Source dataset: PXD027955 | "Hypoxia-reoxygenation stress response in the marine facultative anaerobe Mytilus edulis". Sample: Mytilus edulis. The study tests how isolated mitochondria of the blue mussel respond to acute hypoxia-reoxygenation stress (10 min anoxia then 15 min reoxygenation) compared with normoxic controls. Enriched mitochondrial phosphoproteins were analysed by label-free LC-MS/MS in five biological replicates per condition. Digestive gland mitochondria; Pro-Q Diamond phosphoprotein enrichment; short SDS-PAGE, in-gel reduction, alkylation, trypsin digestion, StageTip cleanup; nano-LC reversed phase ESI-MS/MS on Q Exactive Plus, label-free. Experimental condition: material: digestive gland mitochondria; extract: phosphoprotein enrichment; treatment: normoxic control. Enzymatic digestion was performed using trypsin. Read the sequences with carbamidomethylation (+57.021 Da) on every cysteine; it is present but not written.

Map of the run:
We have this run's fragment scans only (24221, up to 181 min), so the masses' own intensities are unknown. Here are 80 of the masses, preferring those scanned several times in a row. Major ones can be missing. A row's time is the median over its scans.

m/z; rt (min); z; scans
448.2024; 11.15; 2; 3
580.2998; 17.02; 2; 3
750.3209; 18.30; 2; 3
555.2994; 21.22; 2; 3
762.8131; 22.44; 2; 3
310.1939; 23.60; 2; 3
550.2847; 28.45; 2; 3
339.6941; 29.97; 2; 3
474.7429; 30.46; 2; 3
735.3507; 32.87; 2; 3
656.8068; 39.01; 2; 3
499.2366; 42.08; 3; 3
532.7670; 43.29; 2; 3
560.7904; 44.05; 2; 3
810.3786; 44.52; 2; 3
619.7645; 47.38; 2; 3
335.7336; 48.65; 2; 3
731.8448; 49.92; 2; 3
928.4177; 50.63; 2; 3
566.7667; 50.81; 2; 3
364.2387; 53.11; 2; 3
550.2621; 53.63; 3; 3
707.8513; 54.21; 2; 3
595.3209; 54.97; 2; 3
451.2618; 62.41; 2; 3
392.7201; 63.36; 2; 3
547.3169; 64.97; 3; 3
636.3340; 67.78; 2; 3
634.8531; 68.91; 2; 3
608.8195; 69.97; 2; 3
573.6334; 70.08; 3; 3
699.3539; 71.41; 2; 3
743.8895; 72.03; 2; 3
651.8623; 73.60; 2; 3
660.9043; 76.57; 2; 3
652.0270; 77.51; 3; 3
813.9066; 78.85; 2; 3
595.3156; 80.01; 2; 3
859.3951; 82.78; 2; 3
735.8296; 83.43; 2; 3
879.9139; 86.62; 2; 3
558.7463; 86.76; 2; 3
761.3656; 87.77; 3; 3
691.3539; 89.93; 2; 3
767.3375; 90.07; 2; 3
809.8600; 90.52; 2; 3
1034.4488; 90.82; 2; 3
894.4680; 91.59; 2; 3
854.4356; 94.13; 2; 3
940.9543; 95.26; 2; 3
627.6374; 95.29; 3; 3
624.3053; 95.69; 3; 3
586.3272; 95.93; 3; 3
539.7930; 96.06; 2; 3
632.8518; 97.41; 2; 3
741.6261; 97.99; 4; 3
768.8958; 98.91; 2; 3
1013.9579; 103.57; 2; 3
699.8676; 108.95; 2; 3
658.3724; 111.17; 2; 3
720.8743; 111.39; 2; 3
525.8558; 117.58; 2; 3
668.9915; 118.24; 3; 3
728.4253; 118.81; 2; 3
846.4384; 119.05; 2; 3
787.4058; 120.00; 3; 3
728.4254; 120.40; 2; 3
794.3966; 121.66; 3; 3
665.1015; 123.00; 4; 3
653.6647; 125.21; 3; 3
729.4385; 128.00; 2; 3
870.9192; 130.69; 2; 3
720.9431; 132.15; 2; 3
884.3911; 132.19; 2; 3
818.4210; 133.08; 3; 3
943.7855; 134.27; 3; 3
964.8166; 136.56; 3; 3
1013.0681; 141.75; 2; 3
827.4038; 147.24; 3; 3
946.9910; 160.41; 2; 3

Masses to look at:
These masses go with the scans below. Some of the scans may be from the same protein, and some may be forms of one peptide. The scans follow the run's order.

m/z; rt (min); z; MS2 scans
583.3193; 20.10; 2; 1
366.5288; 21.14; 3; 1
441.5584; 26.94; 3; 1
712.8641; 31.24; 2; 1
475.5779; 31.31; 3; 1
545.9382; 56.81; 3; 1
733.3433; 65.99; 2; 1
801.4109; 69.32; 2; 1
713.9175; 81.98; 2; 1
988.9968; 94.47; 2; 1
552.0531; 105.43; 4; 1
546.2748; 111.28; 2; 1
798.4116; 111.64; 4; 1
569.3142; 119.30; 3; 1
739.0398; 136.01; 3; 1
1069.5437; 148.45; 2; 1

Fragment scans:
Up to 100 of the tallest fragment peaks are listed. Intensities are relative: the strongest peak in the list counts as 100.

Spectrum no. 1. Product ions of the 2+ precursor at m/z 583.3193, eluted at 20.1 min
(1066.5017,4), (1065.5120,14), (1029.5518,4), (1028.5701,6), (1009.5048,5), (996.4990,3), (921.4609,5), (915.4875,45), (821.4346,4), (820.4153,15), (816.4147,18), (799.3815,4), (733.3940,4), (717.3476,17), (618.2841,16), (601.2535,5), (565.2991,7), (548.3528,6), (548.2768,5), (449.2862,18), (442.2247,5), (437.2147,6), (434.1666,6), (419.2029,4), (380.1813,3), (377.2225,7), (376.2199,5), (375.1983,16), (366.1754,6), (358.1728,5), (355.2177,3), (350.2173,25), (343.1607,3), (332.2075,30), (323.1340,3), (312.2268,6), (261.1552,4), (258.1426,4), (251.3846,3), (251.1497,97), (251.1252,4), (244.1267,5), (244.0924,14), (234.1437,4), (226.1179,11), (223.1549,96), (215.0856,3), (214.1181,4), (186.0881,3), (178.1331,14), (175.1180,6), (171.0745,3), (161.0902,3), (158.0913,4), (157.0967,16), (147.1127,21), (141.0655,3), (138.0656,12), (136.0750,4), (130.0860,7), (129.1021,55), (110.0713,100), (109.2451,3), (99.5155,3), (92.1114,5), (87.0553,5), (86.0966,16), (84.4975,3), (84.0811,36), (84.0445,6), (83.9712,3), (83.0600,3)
Best hit: HLVVVNENNK
Chance of being right: 99%
Other contenders: none
Protein: Chloride channel protein (MEDL_9849, A0A8S3QMI8)
Matched peaks:
- 147.1127: y1
- 261.1552: y2
- 375.1983: y3
- 618.2841: y5
- 717.3476: y6
- 816.4147: y7
- 915.4875: y8
- 1028.5701: y9
- 251.1497: b2
- 350.2173: b3
- 449.2862: b4
- 548.3528: b5
- 129.1021: y1-H2O
- 130.0860: y1-NH3
- 244.1267: y2-NH3
- 358.1728: y3-NH3
- 601.2535: y5-NH3
- 332.2075: b3-H2O
- 223.1549: a2
- 214.1181: int. VN
- 244.0924: int. NE
- 312.2268: int. LVV
- 343.1607: int. VNE
- 84.0445: E-H2O immonium
- 84.0811: K-NH3 immonium
- 86.0966: L/I immonium
- 87.0553: N immonium
- 110.0713: H immonium

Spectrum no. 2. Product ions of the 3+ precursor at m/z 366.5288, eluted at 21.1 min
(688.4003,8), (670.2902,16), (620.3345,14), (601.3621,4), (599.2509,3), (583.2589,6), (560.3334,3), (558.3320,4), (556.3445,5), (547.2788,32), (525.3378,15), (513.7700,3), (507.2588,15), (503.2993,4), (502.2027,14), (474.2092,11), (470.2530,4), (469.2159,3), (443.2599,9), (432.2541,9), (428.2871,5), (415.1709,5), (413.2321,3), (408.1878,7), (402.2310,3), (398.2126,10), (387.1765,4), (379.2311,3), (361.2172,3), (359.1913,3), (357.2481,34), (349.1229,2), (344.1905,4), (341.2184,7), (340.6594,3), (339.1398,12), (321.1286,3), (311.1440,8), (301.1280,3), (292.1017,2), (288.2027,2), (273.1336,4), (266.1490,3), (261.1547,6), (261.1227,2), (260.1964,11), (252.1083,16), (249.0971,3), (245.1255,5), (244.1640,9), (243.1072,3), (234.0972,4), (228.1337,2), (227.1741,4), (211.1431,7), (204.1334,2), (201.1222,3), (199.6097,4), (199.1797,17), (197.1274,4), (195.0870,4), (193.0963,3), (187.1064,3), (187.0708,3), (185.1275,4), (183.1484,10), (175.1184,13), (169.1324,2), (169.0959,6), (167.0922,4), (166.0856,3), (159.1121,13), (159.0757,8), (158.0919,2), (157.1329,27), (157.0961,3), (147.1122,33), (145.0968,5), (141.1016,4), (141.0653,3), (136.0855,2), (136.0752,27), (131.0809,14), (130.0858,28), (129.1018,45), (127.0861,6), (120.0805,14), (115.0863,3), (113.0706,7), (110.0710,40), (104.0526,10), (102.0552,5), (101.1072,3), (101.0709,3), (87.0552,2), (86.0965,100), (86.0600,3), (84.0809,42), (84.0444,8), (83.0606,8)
Best hit: ASGGHYPAPLK
Chance of being right: 99%
Other contenders: none
Protein: enoyl-CoA hydratase (MEDL_21747, A0A8S3RDS9)
Matched peaks:
- 147.1122: y1
- 260.1964: y2
- 357.2481: y3
- 428.2871: y4
- 525.3378: y5
- 688.4003: y6
- 413.2321: y7 2+
- 470.2530: y9 2+
- 513.7700: y10 2+
- 159.0757: b2
- 670.2902: b7
- 129.1018: y1-H2O
- 130.0858: y1-NH3
- 141.0653: b2-H2O
- 131.0809: a2
- 252.1083: int. GGH
- 266.1490: int. PAP
- 339.1398: int. SGGH
- 379.2311: int. PAPL
- 415.1709: int. GGHY
- 469.2159: int. HYPA
- 84.0809: K-NH3 immonium
- 86.0965: L/I immonium
- 101.1072: K immonium
- 110.0710: H immonium
- 136.0752: Y immonium

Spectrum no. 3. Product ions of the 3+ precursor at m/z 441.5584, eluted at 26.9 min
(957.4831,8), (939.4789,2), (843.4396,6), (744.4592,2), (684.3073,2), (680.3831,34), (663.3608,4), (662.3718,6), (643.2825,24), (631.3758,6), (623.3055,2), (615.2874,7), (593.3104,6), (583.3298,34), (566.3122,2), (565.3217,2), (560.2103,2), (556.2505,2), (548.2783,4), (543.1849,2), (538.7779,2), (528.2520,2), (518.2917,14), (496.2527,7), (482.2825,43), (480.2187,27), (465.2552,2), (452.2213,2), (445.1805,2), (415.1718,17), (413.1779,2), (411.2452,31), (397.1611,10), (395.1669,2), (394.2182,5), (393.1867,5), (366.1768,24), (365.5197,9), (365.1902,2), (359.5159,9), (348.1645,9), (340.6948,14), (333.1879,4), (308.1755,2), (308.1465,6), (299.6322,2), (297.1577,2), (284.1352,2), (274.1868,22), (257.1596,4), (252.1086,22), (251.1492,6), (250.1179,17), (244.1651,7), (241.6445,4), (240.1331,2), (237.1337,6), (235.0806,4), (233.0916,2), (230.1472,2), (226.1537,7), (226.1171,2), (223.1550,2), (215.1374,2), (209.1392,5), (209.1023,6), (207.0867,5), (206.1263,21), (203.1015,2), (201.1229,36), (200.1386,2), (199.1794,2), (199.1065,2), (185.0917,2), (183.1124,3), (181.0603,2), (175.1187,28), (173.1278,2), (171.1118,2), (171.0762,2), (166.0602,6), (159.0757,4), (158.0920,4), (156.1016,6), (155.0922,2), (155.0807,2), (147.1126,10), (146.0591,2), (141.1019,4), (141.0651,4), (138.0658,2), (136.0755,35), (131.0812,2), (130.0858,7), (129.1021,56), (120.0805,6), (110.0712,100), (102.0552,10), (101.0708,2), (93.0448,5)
Best hit: DIHNYPTAHVR
Chance of being right: 99%
Other contenders: none
Protein: Uncharacterized protein (MEDL_24099, A0A8S3RLA1)
Matched peaks:
- 175.1187: y1
- 274.1868: y2
- 411.2452: y3
- 206.1263: y3 2+
- 482.2825: y4
- 241.6445: y4 2+
- 583.3298: y5
- 680.3831: y6
- 340.6948: y6 2+
- 843.4396: y7
- 957.4831: y8
- 365.5197: y9 3+
- 366.1768: b3
- 480.2187: b4
- 643.2825: b5
- 158.0920: y1-NH3
- 257.1596: y2-NH3
- 394.2182: y3-NH3
- 465.2552: y4-NH3
- 565.3217: y5-H2O
- 662.3718: y6-H2O
- 663.3608: y6-NH3
- 939.4789: y8-H2O
- 348.1645: b3-H2O
- 201.1229: a2
- 452.2213: a4
- 615.2874: a5
- 171.1118: int. PT-CO
- 199.1065: int. PT
- 209.1023: int. AH
- 209.1392: int. HV-CO
- 223.1550: int. IH-CO
- 237.1337: int. HV
- 251.1492: int. IH
- 252.1086: int. HN
- 365.1902: int. IHN
- 415.1718: int. HNY
- 528.2520: int. IHNY
- 110.0712: H immonium
- 136.0755: Y immonium

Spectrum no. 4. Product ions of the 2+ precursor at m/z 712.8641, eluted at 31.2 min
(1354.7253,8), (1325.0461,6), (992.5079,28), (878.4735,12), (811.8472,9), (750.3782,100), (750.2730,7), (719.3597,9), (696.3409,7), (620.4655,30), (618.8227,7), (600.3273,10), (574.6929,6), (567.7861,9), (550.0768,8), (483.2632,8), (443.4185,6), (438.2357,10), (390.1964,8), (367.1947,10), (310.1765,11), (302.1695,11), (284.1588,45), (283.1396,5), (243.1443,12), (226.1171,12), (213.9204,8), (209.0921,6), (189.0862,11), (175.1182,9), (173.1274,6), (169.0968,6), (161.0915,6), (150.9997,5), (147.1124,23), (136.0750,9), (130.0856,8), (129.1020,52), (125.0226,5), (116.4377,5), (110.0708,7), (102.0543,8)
Best hit: TSLMNKPGSAAGYK
Chance of being right: 99%
Other contenders: none
Protein: enoyl-CoA hydratase (MEDL_21747, A0A8S3RDS9)
Matched peaks:
- 147.1124: y1
- 310.1765: y2
- 367.1947: y3
- 438.2357: y4
- 750.3782: y8
- 878.4735: y9
- 992.5079: y10
- 618.8227: y12 2+
- 189.0862: b2
- 302.1695: b3
- 129.1020: y1-H2O
- 130.0856: y1-NH3
- 284.1588: b3-H2O
- 161.0915: a2
- 243.1443: int. NK
- 136.0750: Y immonium

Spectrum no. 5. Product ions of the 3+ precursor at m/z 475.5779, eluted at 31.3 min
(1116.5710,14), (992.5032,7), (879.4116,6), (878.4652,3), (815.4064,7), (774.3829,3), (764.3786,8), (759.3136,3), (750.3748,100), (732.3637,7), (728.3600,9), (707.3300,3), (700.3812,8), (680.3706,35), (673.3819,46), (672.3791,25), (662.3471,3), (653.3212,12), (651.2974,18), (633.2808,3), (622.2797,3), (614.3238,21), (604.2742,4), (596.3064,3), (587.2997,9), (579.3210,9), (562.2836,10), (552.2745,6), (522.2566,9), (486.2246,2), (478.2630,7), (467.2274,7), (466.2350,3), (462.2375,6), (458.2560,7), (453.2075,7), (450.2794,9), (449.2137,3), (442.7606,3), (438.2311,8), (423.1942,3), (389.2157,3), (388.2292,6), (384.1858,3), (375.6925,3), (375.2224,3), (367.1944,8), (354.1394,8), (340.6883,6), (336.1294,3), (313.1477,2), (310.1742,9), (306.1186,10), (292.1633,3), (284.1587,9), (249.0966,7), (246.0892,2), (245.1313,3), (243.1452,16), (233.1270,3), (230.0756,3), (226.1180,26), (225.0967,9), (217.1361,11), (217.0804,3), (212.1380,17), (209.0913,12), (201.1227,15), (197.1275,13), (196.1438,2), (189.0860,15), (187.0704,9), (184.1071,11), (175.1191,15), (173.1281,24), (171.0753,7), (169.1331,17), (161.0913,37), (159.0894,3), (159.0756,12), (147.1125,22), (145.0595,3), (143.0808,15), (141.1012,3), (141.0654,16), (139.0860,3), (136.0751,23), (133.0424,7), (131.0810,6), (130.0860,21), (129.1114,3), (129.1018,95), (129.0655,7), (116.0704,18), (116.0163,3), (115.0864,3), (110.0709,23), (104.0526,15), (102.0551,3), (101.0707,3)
Same neutral mass as scan 4, in a different charge state and at about the same time. The peaks in common include scan 4's b2, y1, y2, y3, y4, y8, y9 and y10.
Best hit: TSLMNKPGSAAGYK
Chance of being right: 99%
Other contenders: none
Protein: enoyl-CoA hydratase (MEDL_21747, A0A8S3RDS9)
Matched peaks:
- 147.1125: y1
- 310.1742: y2
- 367.1944: y3
- 438.2311: y4
- 596.3064: y6
- 653.3212: y7
- 750.3748: y8
- 375.6925: y8 2+
- 878.4652: y9
- 992.5032: y10
- 562.2836: y11 2+
- 662.3471: y13 2+
- 189.0860: b2
- 129.1018: y1-H2O
- 130.0860: y1-NH3
- 292.1633: y2-H2O
- 732.3637: y8-H2O
- 171.0753: b2-H2O
- 284.1587: b3-H2O
- 161.0913: a2
- 313.1477: int. PGSA
- 384.1858: int. PGSAA
- 104.0526: M immonium
- 136.0751: Y immonium

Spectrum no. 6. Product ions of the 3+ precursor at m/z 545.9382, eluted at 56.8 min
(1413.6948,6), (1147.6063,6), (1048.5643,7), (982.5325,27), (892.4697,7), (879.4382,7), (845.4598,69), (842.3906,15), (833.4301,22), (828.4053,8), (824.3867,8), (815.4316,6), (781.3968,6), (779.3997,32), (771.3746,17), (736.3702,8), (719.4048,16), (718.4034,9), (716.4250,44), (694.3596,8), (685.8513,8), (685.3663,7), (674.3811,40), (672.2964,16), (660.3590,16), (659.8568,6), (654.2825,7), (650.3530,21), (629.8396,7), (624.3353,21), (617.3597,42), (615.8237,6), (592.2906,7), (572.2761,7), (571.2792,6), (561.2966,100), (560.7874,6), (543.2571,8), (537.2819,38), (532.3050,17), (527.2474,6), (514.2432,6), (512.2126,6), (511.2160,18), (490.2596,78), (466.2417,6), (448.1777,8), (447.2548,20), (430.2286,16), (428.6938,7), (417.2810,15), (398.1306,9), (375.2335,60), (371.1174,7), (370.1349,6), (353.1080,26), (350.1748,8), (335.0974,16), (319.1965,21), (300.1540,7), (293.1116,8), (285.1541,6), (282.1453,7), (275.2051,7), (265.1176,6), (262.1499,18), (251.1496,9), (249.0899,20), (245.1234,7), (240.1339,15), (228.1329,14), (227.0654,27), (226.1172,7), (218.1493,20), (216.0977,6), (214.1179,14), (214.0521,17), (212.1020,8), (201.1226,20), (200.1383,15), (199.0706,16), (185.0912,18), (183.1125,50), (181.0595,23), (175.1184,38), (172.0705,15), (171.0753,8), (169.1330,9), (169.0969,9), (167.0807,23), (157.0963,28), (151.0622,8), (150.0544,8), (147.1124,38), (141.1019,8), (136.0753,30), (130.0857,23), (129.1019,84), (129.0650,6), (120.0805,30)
Best hit: TM[Oxidation]EYLHEVAVQTAK
Chance of being right: 99%
Other contenders: none
Protein: enoyl-CoA hydratase (MEDL_21747, A0A8S3RDS9)
Matched peaks:
- 147.1124: y1
- 218.1493: y2
- 319.1965: y3
- 447.2548: y4
- 617.3597: y6
- 716.4250: y7
- 845.4598: y8
- 982.5325: y9
- 629.8396: y11 2+
- 694.3596: y12 2+
- 249.0899: b2
- 654.2825: b5
- 129.1019: y1-H2O
- 130.0857: y1-NH3
- 200.1383: y2-H2O
- 201.1226: y2-NH3
- 430.2286: y4-NH3
- 685.3663: y12-H2O 2+
- 685.8513: y12-NH3 2+
- 185.0912: b2-CH4SO
- 282.1453: int. EVA-H2O
- 300.1540: int. EVA
- 543.2571: int. EYLH
- 136.0753: Y immonium

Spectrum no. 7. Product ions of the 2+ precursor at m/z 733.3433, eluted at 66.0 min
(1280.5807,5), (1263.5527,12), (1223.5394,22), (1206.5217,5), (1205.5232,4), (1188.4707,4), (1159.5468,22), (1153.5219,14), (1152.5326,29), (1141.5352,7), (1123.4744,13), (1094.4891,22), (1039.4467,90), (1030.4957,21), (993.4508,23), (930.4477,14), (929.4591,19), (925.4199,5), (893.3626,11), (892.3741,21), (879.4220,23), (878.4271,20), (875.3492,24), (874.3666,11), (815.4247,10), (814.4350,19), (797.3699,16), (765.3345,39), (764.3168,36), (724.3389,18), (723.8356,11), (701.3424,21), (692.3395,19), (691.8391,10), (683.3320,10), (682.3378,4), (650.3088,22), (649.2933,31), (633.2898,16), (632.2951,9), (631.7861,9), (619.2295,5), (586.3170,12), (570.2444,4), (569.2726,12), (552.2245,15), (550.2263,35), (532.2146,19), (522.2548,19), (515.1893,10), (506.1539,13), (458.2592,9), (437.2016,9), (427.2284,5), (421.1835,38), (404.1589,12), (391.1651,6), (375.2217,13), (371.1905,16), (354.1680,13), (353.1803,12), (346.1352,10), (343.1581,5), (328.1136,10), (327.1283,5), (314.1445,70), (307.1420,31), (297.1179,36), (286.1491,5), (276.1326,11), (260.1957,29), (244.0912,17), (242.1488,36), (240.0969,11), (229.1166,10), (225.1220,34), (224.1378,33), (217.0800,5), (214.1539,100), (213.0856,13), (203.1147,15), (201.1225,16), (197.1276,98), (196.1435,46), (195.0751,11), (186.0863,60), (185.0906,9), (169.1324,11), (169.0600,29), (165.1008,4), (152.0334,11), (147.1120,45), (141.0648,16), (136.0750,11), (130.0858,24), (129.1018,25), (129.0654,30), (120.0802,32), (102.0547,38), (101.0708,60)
Best hit: GQQIFQDVENCK
Chance of being right: 99%
Other contenders: none
Protein: enoyl-CoA hydratase (MEDL_21747, A0A8S3RDS9)
Matched peaks:
- 147.1120: y1
- 307.1420: y2
- 421.1835: y3
- 550.2263: y4
- 649.2933: y5
- 764.3168: y6
- 892.3741: y7
- 1039.4467: y8
- 1152.5326: y9
- 1280.5807: y10
- 186.0863: b2
- 314.1445: b3
- 427.2284: b4
- 129.1018: y1-H2O
- 130.0858: y1-NH3
- 404.1589: y3-NH3
- 532.2146: y4-H2O
- 874.3666: y7-H2O
- 875.3492: y7-NH3
- 1263.5527: y10-NH3
- 631.7861: y10-H2O 2+
- 169.0600: b2-NH3
- 297.1179: b3-NH3
- 286.1491: a3
- 724.3389: p-H2O 2+
- 343.1581: int. QDV
- 101.0708: Q immonium
- 102.0547: E immonium
- 120.0802: F immonium

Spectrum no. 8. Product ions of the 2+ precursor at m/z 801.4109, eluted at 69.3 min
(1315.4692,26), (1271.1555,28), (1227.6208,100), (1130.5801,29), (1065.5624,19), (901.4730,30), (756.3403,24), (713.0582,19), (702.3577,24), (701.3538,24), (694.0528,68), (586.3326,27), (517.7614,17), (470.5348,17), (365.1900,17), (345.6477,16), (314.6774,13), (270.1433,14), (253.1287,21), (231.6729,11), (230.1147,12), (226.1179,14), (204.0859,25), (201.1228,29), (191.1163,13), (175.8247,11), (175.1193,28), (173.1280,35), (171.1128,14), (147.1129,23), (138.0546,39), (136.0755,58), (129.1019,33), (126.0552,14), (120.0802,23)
Best hit: SLSSPTQSIDINSPR
Chance of being right: 99%
Other contenders: none
Protein: SPAG9 (MEDL_18121, A0A8S3R9W6)
Matched peaks:
- 175.1193: y1
- 586.3326: y5
- 1130.5801: y10
- 1227.6208: y11
- 201.1228: b2
- 701.3538: b7
- 901.4730: b9
- 270.1433: b3-H2O
- 173.1280: a2

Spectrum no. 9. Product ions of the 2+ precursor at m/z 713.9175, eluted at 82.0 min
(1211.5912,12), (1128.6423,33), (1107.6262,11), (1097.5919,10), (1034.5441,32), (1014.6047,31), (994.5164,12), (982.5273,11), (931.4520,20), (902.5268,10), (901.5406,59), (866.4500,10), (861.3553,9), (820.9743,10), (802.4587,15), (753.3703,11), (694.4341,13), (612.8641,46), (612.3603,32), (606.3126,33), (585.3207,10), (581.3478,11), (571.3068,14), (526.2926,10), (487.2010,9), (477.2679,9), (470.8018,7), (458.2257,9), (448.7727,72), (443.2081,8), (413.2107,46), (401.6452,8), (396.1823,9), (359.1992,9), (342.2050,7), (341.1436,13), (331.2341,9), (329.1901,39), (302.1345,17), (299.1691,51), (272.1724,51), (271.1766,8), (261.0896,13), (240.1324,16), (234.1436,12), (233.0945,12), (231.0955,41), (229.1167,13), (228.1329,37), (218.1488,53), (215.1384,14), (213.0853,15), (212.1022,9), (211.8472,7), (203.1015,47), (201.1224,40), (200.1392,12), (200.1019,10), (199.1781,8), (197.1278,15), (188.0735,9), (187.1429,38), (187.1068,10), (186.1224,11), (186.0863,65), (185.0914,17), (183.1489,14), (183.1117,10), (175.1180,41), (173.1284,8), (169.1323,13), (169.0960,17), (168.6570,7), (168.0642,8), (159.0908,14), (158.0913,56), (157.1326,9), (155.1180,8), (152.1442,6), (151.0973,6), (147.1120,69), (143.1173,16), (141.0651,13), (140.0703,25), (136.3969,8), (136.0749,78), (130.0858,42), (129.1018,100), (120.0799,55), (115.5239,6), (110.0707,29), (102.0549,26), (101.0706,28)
Best hit: NALNIVKDDLIAK
Chance of being right: 99%
Other contenders: none
Protein: SPAG9 (MEDL_18121, A0A8S3R9W6)
Matched peaks:
- 147.1120: y1
- 218.1488: y2
- 331.2341: y3
- 802.4587: y7
- 901.5406: y8
- 1014.6047: y9
- 1128.6423: y10
- 186.0863: b2
- 299.1691: b3
- 413.2107: b4
- 526.2926: b5
- 129.1018: y1-H2O
- 130.0858: y1-NH3
- 200.1392: y2-H2O
- 201.1224: y2-NH3
- 612.3603: y11-H2O 2+
- 612.8641: y11-NH3 2+
- 396.1823: b4-NH3
- 158.0913: a2
- 271.1766: a3

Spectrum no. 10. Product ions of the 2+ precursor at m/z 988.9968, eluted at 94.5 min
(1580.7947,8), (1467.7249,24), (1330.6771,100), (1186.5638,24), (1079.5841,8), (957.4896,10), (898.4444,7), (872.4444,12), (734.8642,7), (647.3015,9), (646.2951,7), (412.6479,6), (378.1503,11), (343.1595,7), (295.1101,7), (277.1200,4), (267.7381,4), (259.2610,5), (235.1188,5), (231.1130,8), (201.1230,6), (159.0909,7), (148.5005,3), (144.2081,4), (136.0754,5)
Best hit: M[Oxidation]FTIHPDEEIILTTSGR with an M+1 precursor
Chance of being right: 60%
Other contenders: anything else [40%]
Protein: Uncharacterized protein (MEDL_24099, A0A8S3RLA1), if the peptide is right
Matched peaks:
- 1330.6771: y12
- 1467.7249: y13
- 295.1101: b2
- 646.2951: b5
- 231.1130: b2-CH4SO
- 378.1503: b3-H2O
- 235.1188: int. HP
- 647.3015: b5 13C

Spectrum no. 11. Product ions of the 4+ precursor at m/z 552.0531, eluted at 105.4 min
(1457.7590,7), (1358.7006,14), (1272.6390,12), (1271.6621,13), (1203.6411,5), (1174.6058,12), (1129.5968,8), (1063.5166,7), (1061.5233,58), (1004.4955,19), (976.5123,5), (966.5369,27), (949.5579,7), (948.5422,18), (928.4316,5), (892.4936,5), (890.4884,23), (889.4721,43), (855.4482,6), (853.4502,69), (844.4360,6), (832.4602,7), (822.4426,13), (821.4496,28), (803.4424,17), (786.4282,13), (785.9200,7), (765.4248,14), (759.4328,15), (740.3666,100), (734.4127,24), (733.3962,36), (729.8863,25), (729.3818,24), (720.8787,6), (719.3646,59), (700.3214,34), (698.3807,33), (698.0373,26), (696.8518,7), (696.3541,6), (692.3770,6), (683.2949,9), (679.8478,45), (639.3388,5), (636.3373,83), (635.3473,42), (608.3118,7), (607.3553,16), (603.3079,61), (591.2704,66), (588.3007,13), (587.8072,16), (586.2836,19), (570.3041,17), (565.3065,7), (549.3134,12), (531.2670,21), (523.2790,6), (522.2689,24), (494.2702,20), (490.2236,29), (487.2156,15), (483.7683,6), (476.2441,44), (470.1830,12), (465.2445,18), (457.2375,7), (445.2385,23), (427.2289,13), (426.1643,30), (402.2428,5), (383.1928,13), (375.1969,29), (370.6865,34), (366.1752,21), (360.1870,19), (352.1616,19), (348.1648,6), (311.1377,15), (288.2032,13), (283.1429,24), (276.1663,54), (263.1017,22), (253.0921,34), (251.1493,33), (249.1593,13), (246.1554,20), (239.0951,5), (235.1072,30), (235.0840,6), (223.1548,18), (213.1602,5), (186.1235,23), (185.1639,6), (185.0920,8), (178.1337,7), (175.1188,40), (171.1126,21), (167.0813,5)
Best hit: IGLVDHIVSPLGDGLKDAETR
Chance of being right: 99%
Other contenders: none
Protein: enoyl-CoA hydratase (MEDL_21747, A0A8S3RDS9)
Matched peaks:
- 175.1188: y1
- 276.1663: y2
- 476.2441: y4
- 591.2704: y5
- 719.3646: y6
- 360.1870: y6 2+
- 832.4602: y7
- 889.4721: y8
- 445.2385: y8 2+
- 1004.4955: y9
- 1061.5233: y10
- 531.2670: y10 2+
- 1174.6058: y11
- 587.8072: y11 2+
- 1271.6621: y12
- 636.3373: y12 2+
- 1358.7006: y13
- 679.8478: y13 2+
- 1457.7590: y14
- 729.3818: y14 2+
- 785.9200: y15 2+
- 608.3118: y17 3+
- 698.0373: y20 3+
- 171.1126: b2
- 635.3473: b6
- 720.8787: y14-NH3 2+
- 892.4936: b18-NH3 2+
- 607.3553: a6
- 352.1616: int. VDH
- 366.1752: int. DHI
- 383.1928: int. PLGD
- 465.2445: int. LVDH
- 729.8863: y14 2+ 13C
- 786.4282: y15 2+ 13C

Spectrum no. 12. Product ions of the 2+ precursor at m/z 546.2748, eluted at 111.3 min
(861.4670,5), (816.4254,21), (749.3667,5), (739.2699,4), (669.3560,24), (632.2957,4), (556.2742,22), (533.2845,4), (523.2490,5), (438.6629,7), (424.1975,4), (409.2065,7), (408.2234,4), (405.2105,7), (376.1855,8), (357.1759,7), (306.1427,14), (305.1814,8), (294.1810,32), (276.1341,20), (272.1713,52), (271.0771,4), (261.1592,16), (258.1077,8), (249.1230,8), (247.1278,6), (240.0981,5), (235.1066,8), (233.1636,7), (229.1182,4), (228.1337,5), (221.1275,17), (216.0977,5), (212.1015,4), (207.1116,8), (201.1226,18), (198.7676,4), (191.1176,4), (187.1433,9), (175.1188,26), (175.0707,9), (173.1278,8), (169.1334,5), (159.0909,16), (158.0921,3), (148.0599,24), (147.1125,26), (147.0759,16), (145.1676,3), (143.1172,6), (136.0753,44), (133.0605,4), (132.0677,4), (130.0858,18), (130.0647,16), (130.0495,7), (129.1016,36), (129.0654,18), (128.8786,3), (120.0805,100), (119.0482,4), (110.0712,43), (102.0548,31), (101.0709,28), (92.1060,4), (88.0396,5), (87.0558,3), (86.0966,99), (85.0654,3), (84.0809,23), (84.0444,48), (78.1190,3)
Best hit: SSTFLFDFK
Chance of being right: 99%
Other contenders: none
Protein: Chloride channel protein (MEDL_9849, A0A8S3QMI8)
Matched peaks:
- 147.1125: y1
- 294.1810: y2
- 409.2065: y3
- 556.2742: y4
- 669.3560: y5
- 816.4254: y6
- 175.0707: b2
- 129.1016: y1-H2O
- 130.0858: y1-NH3
- 258.1077: b3-H2O
- 147.0759: a2
- 376.1855: int. LFD
- 408.2234: int. FLF
- 523.2490: int. FLFD
- 84.0809: K-NH3 immonium
- 86.0966: L/I immonium
- 88.0396: D immonium
- 120.0805: F immonium

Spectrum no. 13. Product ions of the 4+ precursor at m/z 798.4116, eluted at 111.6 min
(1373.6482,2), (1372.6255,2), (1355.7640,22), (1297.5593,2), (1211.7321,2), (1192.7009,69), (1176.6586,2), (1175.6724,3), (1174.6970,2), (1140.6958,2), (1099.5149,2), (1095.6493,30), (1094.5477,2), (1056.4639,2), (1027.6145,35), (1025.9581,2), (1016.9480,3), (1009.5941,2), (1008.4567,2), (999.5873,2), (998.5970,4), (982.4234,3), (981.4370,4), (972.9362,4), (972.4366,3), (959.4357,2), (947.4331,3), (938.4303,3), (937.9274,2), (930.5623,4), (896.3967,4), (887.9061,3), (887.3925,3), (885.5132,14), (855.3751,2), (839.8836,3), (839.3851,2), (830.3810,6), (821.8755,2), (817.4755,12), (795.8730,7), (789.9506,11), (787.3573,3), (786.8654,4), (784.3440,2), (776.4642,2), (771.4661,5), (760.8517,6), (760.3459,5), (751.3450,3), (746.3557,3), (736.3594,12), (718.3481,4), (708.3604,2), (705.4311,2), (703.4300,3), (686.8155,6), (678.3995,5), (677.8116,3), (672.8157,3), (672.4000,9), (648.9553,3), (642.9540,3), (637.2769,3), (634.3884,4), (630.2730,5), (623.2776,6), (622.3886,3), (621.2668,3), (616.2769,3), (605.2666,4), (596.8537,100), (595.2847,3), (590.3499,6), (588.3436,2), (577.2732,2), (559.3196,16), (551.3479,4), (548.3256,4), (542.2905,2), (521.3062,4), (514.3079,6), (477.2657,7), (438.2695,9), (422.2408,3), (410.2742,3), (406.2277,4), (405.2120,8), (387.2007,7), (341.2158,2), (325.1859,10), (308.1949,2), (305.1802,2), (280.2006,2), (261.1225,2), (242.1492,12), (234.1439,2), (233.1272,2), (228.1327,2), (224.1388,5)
Best hit: EVEQHIPEHCIFASNTSALPINLIATASK
Chance of being right: 99%
Other contenders: none
Protein: enoyl-CoA hydratase (MEDL_21747, A0A8S3RDS9)
Matched peaks:
- 234.1439: y2
- 305.1802: y3
- 406.2277: y4
- 477.2657: y5
- 590.3499: y6
- 703.4300: y7
- 817.4755: y8
- 930.5623: y9
- 1027.6145: y10
- 514.3079: y10 2+
- 1140.6958: y11
- 1211.7321: y12
- 623.2776: b5
- 736.3594: b6
- 1099.5149: b9
- 630.2730: b10 2+
- 1372.6255: b11
- 686.8155: b11 2+
- 760.3459: b12 2+
- 795.8730: b13 2+
- 839.3851: b14 2+
- 896.3967: b15 2+
- 1025.9581: b18 2+
- 1009.5941: y10-H2O
- 605.2666: b5-H2O
- 718.3481: b6-H2O
- 621.2668: b10-H2O 2+
- 677.8116: b11-H2O 2+
- 751.3450: b12-H2O 2+
- 786.8654: b13-H2O 2+
- 787.3573: b13-NH3 2+
- 830.3810: b14-H2O 2+
- 887.3925: b15-H2O 2+
- 937.9274: b16-H2O 2+
- 981.4370: b17-H2O 2+
- 1016.9480: b18-H2O 2+
- 595.2847: a5
- 708.3604: a6
- 325.1859: int. PIN
- 341.2158: int. INL
- 438.2695: int. LPIN
- 622.3886: int. PINLIA
- 637.2769: int. PEHCI
- 784.3440: int. PEHCIF
- 760.8517: b12 2+ 13C
- 839.8836: b14 2+ 13C
- 938.4303: b16-H2O 2+ 13C
Probably co-isolated: QIYPPINVLPSLSR (2+), giving b2 242.1492, b3 405.2120, y5 559.3196, y6 672.4000, y7 771.4661, y8 885.5132, y9 998.5970, y10 1095.6493, y11 1192.7009, y12 1355.7640

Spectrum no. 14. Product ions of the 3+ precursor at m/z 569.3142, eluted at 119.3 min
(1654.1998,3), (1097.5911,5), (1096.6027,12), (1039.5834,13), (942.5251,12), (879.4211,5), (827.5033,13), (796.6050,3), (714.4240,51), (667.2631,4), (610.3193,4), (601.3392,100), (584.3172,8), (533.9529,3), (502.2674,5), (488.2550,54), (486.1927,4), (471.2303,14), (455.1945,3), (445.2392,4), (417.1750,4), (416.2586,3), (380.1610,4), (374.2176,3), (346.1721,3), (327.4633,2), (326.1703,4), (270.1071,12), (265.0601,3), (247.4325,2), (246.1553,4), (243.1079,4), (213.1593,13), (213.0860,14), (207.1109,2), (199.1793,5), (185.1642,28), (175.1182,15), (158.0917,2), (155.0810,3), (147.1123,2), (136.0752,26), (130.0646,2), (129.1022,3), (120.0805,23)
Best hit: VIYSFGPDIILNQAR
Chance of being right: 99%
Other contenders: none
Protein: enoyl-CoA hydratase (MEDL_21747, A0A8S3RDS9)
Matched peaks:
- 175.1182: y1
- 246.1553: y2
- 374.2176: y3
- 488.2550: y4
- 601.3392: y5
- 714.4240: y6
- 827.5033: y7
- 942.5251: y8
- 1039.5834: y9
- 1096.6027: y10
- 213.1593: b2
- 610.3193: b5
- 879.4211: b8
- 158.0917: y1-NH3
- 471.2303: y4-NH3
- 584.3172: y5-NH3
- 445.2392: b4-H2O
- 185.1642: a2
- 155.0810: int. GP
- 213.0860: int. PD
- 243.1079: int. NQ
- 270.1071: int. GPD
- 326.1703: int. PDI
- 417.1750: int. FGPD
- 120.0805: F immonium
- 136.0752: Y immonium

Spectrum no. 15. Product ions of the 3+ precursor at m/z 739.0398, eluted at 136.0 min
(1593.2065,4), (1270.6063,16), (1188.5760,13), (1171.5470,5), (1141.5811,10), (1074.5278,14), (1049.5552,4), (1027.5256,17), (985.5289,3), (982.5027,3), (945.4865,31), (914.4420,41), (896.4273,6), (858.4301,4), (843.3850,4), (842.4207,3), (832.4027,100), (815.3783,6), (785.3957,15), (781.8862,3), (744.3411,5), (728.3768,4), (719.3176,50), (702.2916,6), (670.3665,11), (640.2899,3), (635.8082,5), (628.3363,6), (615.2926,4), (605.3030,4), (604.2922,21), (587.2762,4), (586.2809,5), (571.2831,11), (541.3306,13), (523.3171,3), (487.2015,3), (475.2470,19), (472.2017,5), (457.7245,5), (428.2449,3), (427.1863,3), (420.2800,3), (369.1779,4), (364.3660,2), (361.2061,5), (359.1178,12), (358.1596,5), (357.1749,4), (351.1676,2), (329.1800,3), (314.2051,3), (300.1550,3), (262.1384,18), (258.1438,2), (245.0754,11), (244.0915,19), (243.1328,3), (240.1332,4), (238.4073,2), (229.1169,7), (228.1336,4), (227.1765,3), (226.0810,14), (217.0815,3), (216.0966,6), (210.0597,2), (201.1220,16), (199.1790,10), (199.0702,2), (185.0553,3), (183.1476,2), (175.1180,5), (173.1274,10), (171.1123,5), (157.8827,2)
Best hit: VAEKIEDEINEILDENVDK
Chance of being right: 99%
Other contenders: none
Protein: Uncharacterized protein (MEDL_24099, A0A8S3RLA1)
Matched peaks:
- 262.1384: y2
- 361.2061: y3
- 475.2470: y4
- 604.2922: y5
- 719.3176: y6
- 832.4027: y7
- 945.4865: y8
- 1074.5278: y9
- 1188.5760: y10
- 171.1123: b2
- 300.1550: b3
- 428.2449: b4
- 541.3306: b5
- 670.3665: b6
- 785.3957: b7
- 914.4420: b8
- 457.7245: b8 2+
- 1027.5256: b9
- 1141.5811: b10
- 571.2831: b10 2+
- 1270.6063: b11
- 635.8082: b11 2+
- 586.2809: y5-H2O
- 702.2916: y6-NH3
- 815.3783: y7-NH3
- 1171.5470: y10-NH3
- 523.3171: b5-H2O
- 896.4273: b8-H2O
- 199.1790: int. IL-CO
- 201.1220: int. LD-CO
- 216.0966: int. NE-CO
- 217.0815: int. ED-CO
- 226.0810: int. NE-H2O
- 227.1765: int. IL
- 228.1336: int. IN
- 229.1169: int. LD
- 240.1332: int. EK-H2O
- 243.1328: int. IE
- 244.0915: int. NE
- 245.0754: int. ED
- 258.1438: int. EK
- 329.1800: int. AEK
- 357.1749: int. EIN
- 358.1596: int. IED
- 359.1178: int. DEN
- 472.2017: int. DEIN
- 487.2015: int. IEDE

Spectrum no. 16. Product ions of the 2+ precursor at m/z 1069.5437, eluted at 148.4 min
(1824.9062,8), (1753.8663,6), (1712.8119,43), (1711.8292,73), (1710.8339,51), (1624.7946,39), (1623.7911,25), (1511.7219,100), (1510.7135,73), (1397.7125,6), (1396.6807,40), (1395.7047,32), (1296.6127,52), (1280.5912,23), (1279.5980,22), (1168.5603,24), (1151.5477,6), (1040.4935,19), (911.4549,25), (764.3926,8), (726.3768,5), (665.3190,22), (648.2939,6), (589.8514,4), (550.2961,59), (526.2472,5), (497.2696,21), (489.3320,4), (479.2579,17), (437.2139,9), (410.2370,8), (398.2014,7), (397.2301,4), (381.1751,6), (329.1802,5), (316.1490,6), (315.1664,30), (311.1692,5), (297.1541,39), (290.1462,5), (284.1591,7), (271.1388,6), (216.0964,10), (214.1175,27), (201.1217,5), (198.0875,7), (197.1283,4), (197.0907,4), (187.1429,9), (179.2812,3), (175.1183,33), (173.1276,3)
Best hit: VNTLSIDVQQEFVDLFDR
Chance of being right: 99%
Other contenders: none
Protein: enoyl-CoA hydratase (MEDL_21747, A0A8S3RDS9)
Matched peaks:
- 175.1183: y1
- 290.1462: y2
- 437.2139: y3
- 550.2961: y4
- 665.3190: y5
- 764.3926: y6
- 911.4549: y7
- 1040.4935: y8
- 1168.5603: y9
- 1296.6127: y10
- 1395.7047: y11
- 1510.7135: y12
- 1623.7911: y13
- 1710.8339: y14
- 214.1175: b2
- 315.1664: b3
- 648.2939: y5-NH3
- 1151.5477: y9-NH3
- 1279.5980: y10-NH3
- 197.0907: b2-NH3
- 297.1541: b3-H2O
- 410.2370: b4-H2O
- 497.2696: b5-H2O
- 726.3768: b7-NH3
- 173.1276: int. LS-CO
- 198.0875: int. NT-H2O
- 201.1217: int. LS
- 216.0964: int. NT
- 311.1692: int. NTL-H2O
- 316.1490: int. SID
- 329.1802: int. NTL
- 1280.5912: y10-NH3 13C
- 1511.7219: y12 13C
- 1624.7946: y13 13C
- 1711.8292: y14 13C

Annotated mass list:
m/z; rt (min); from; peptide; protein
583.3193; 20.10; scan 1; HLVVVNENNK; Chloride channel protein (A0A8S3QMI8)
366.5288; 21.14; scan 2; ASGGHYPAPLK; enoyl-CoA hydratase (A0A8S3RDS9)
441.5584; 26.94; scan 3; DIHNYPTAHVR; Uncharacterized protein (A0A8S3RLA1)
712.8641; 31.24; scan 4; TSLMNKPGSAAGYK; enoyl-CoA hydratase (A0A8S3RDS9)
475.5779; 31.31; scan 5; TSLMNKPGSAAGYK; enoyl-CoA hydratase (A0A8S3RDS9)
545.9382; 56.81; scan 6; TM[Oxidation]EYLHEVAVQTAK; enoyl-CoA hydratase (A0A8S3RDS9)
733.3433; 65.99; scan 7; GQQIFQDVENCK; enoyl-CoA hydratase (A0A8S3RDS9)
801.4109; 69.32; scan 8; SLSSPTQSIDINSPR; SPAG9 (A0A8S3R9W6)
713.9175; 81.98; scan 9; NALNIVKDDLIAK; SPAG9 (A0A8S3R9W6)
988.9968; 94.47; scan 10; M[Oxidation]FTIHPDEEIILTTSGR with an M+1 precursor (uncertain); Uncharacterized protein (A0A8S3RLA1), if the peptide is right
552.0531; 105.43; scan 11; IGLVDHIVSPLGDGLKDAETR; enoyl-CoA hydratase (A0A8S3RDS9)
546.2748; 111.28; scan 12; SSTFLFDFK; Chloride channel protein (A0A8S3QMI8)
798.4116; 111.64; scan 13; EVEQHIPEHCIFASNTSALPINLIATASK; enoyl-CoA hydratase (A0A8S3RDS9)
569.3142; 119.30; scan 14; VIYSFGPDIILNQAR; enoyl-CoA hydratase (A0A8S3RDS9)
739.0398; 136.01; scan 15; VAEKIEDEINEILDENVDK; Uncharacterized protein (A0A8S3RLA1)
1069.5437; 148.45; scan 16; VNTLSIDVQQEFVDLFDR; enoyl-CoA hydratase (A0A8S3RDS9)

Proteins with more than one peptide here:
- Scans 1 and 12: 2 peptides of Chloride channel protein (MEDL_9849, A0A8S3QMI8). These scans cover residues 220-228 and 729-738 of its 770 residues.
- Scans 2, 4, 5, 6, 7, 11, 13, 14 and 16: 8 peptides of enoyl-CoA hydratase (MEDL_21747, A0A8S3RDS9). These scans cover residues 60-77, 122-133, 214-248, 272-286, 292-302, 309-322 and 462-490 of its 722 residues.
- Scans 3 and 15: 2 peptides of Uncharacterized protein (MEDL_24099, A0A8S3RLA1). These scans cover residues 539-549 and 635-653 of its 721 residues. Scan 10 may belong here too.
- Scans 8 and 9: 2 peptides of SPAG9 (MEDL_18121, A0A8S3R9W6). These scans cover residues 217-231 and 513-525 of its 531 residues.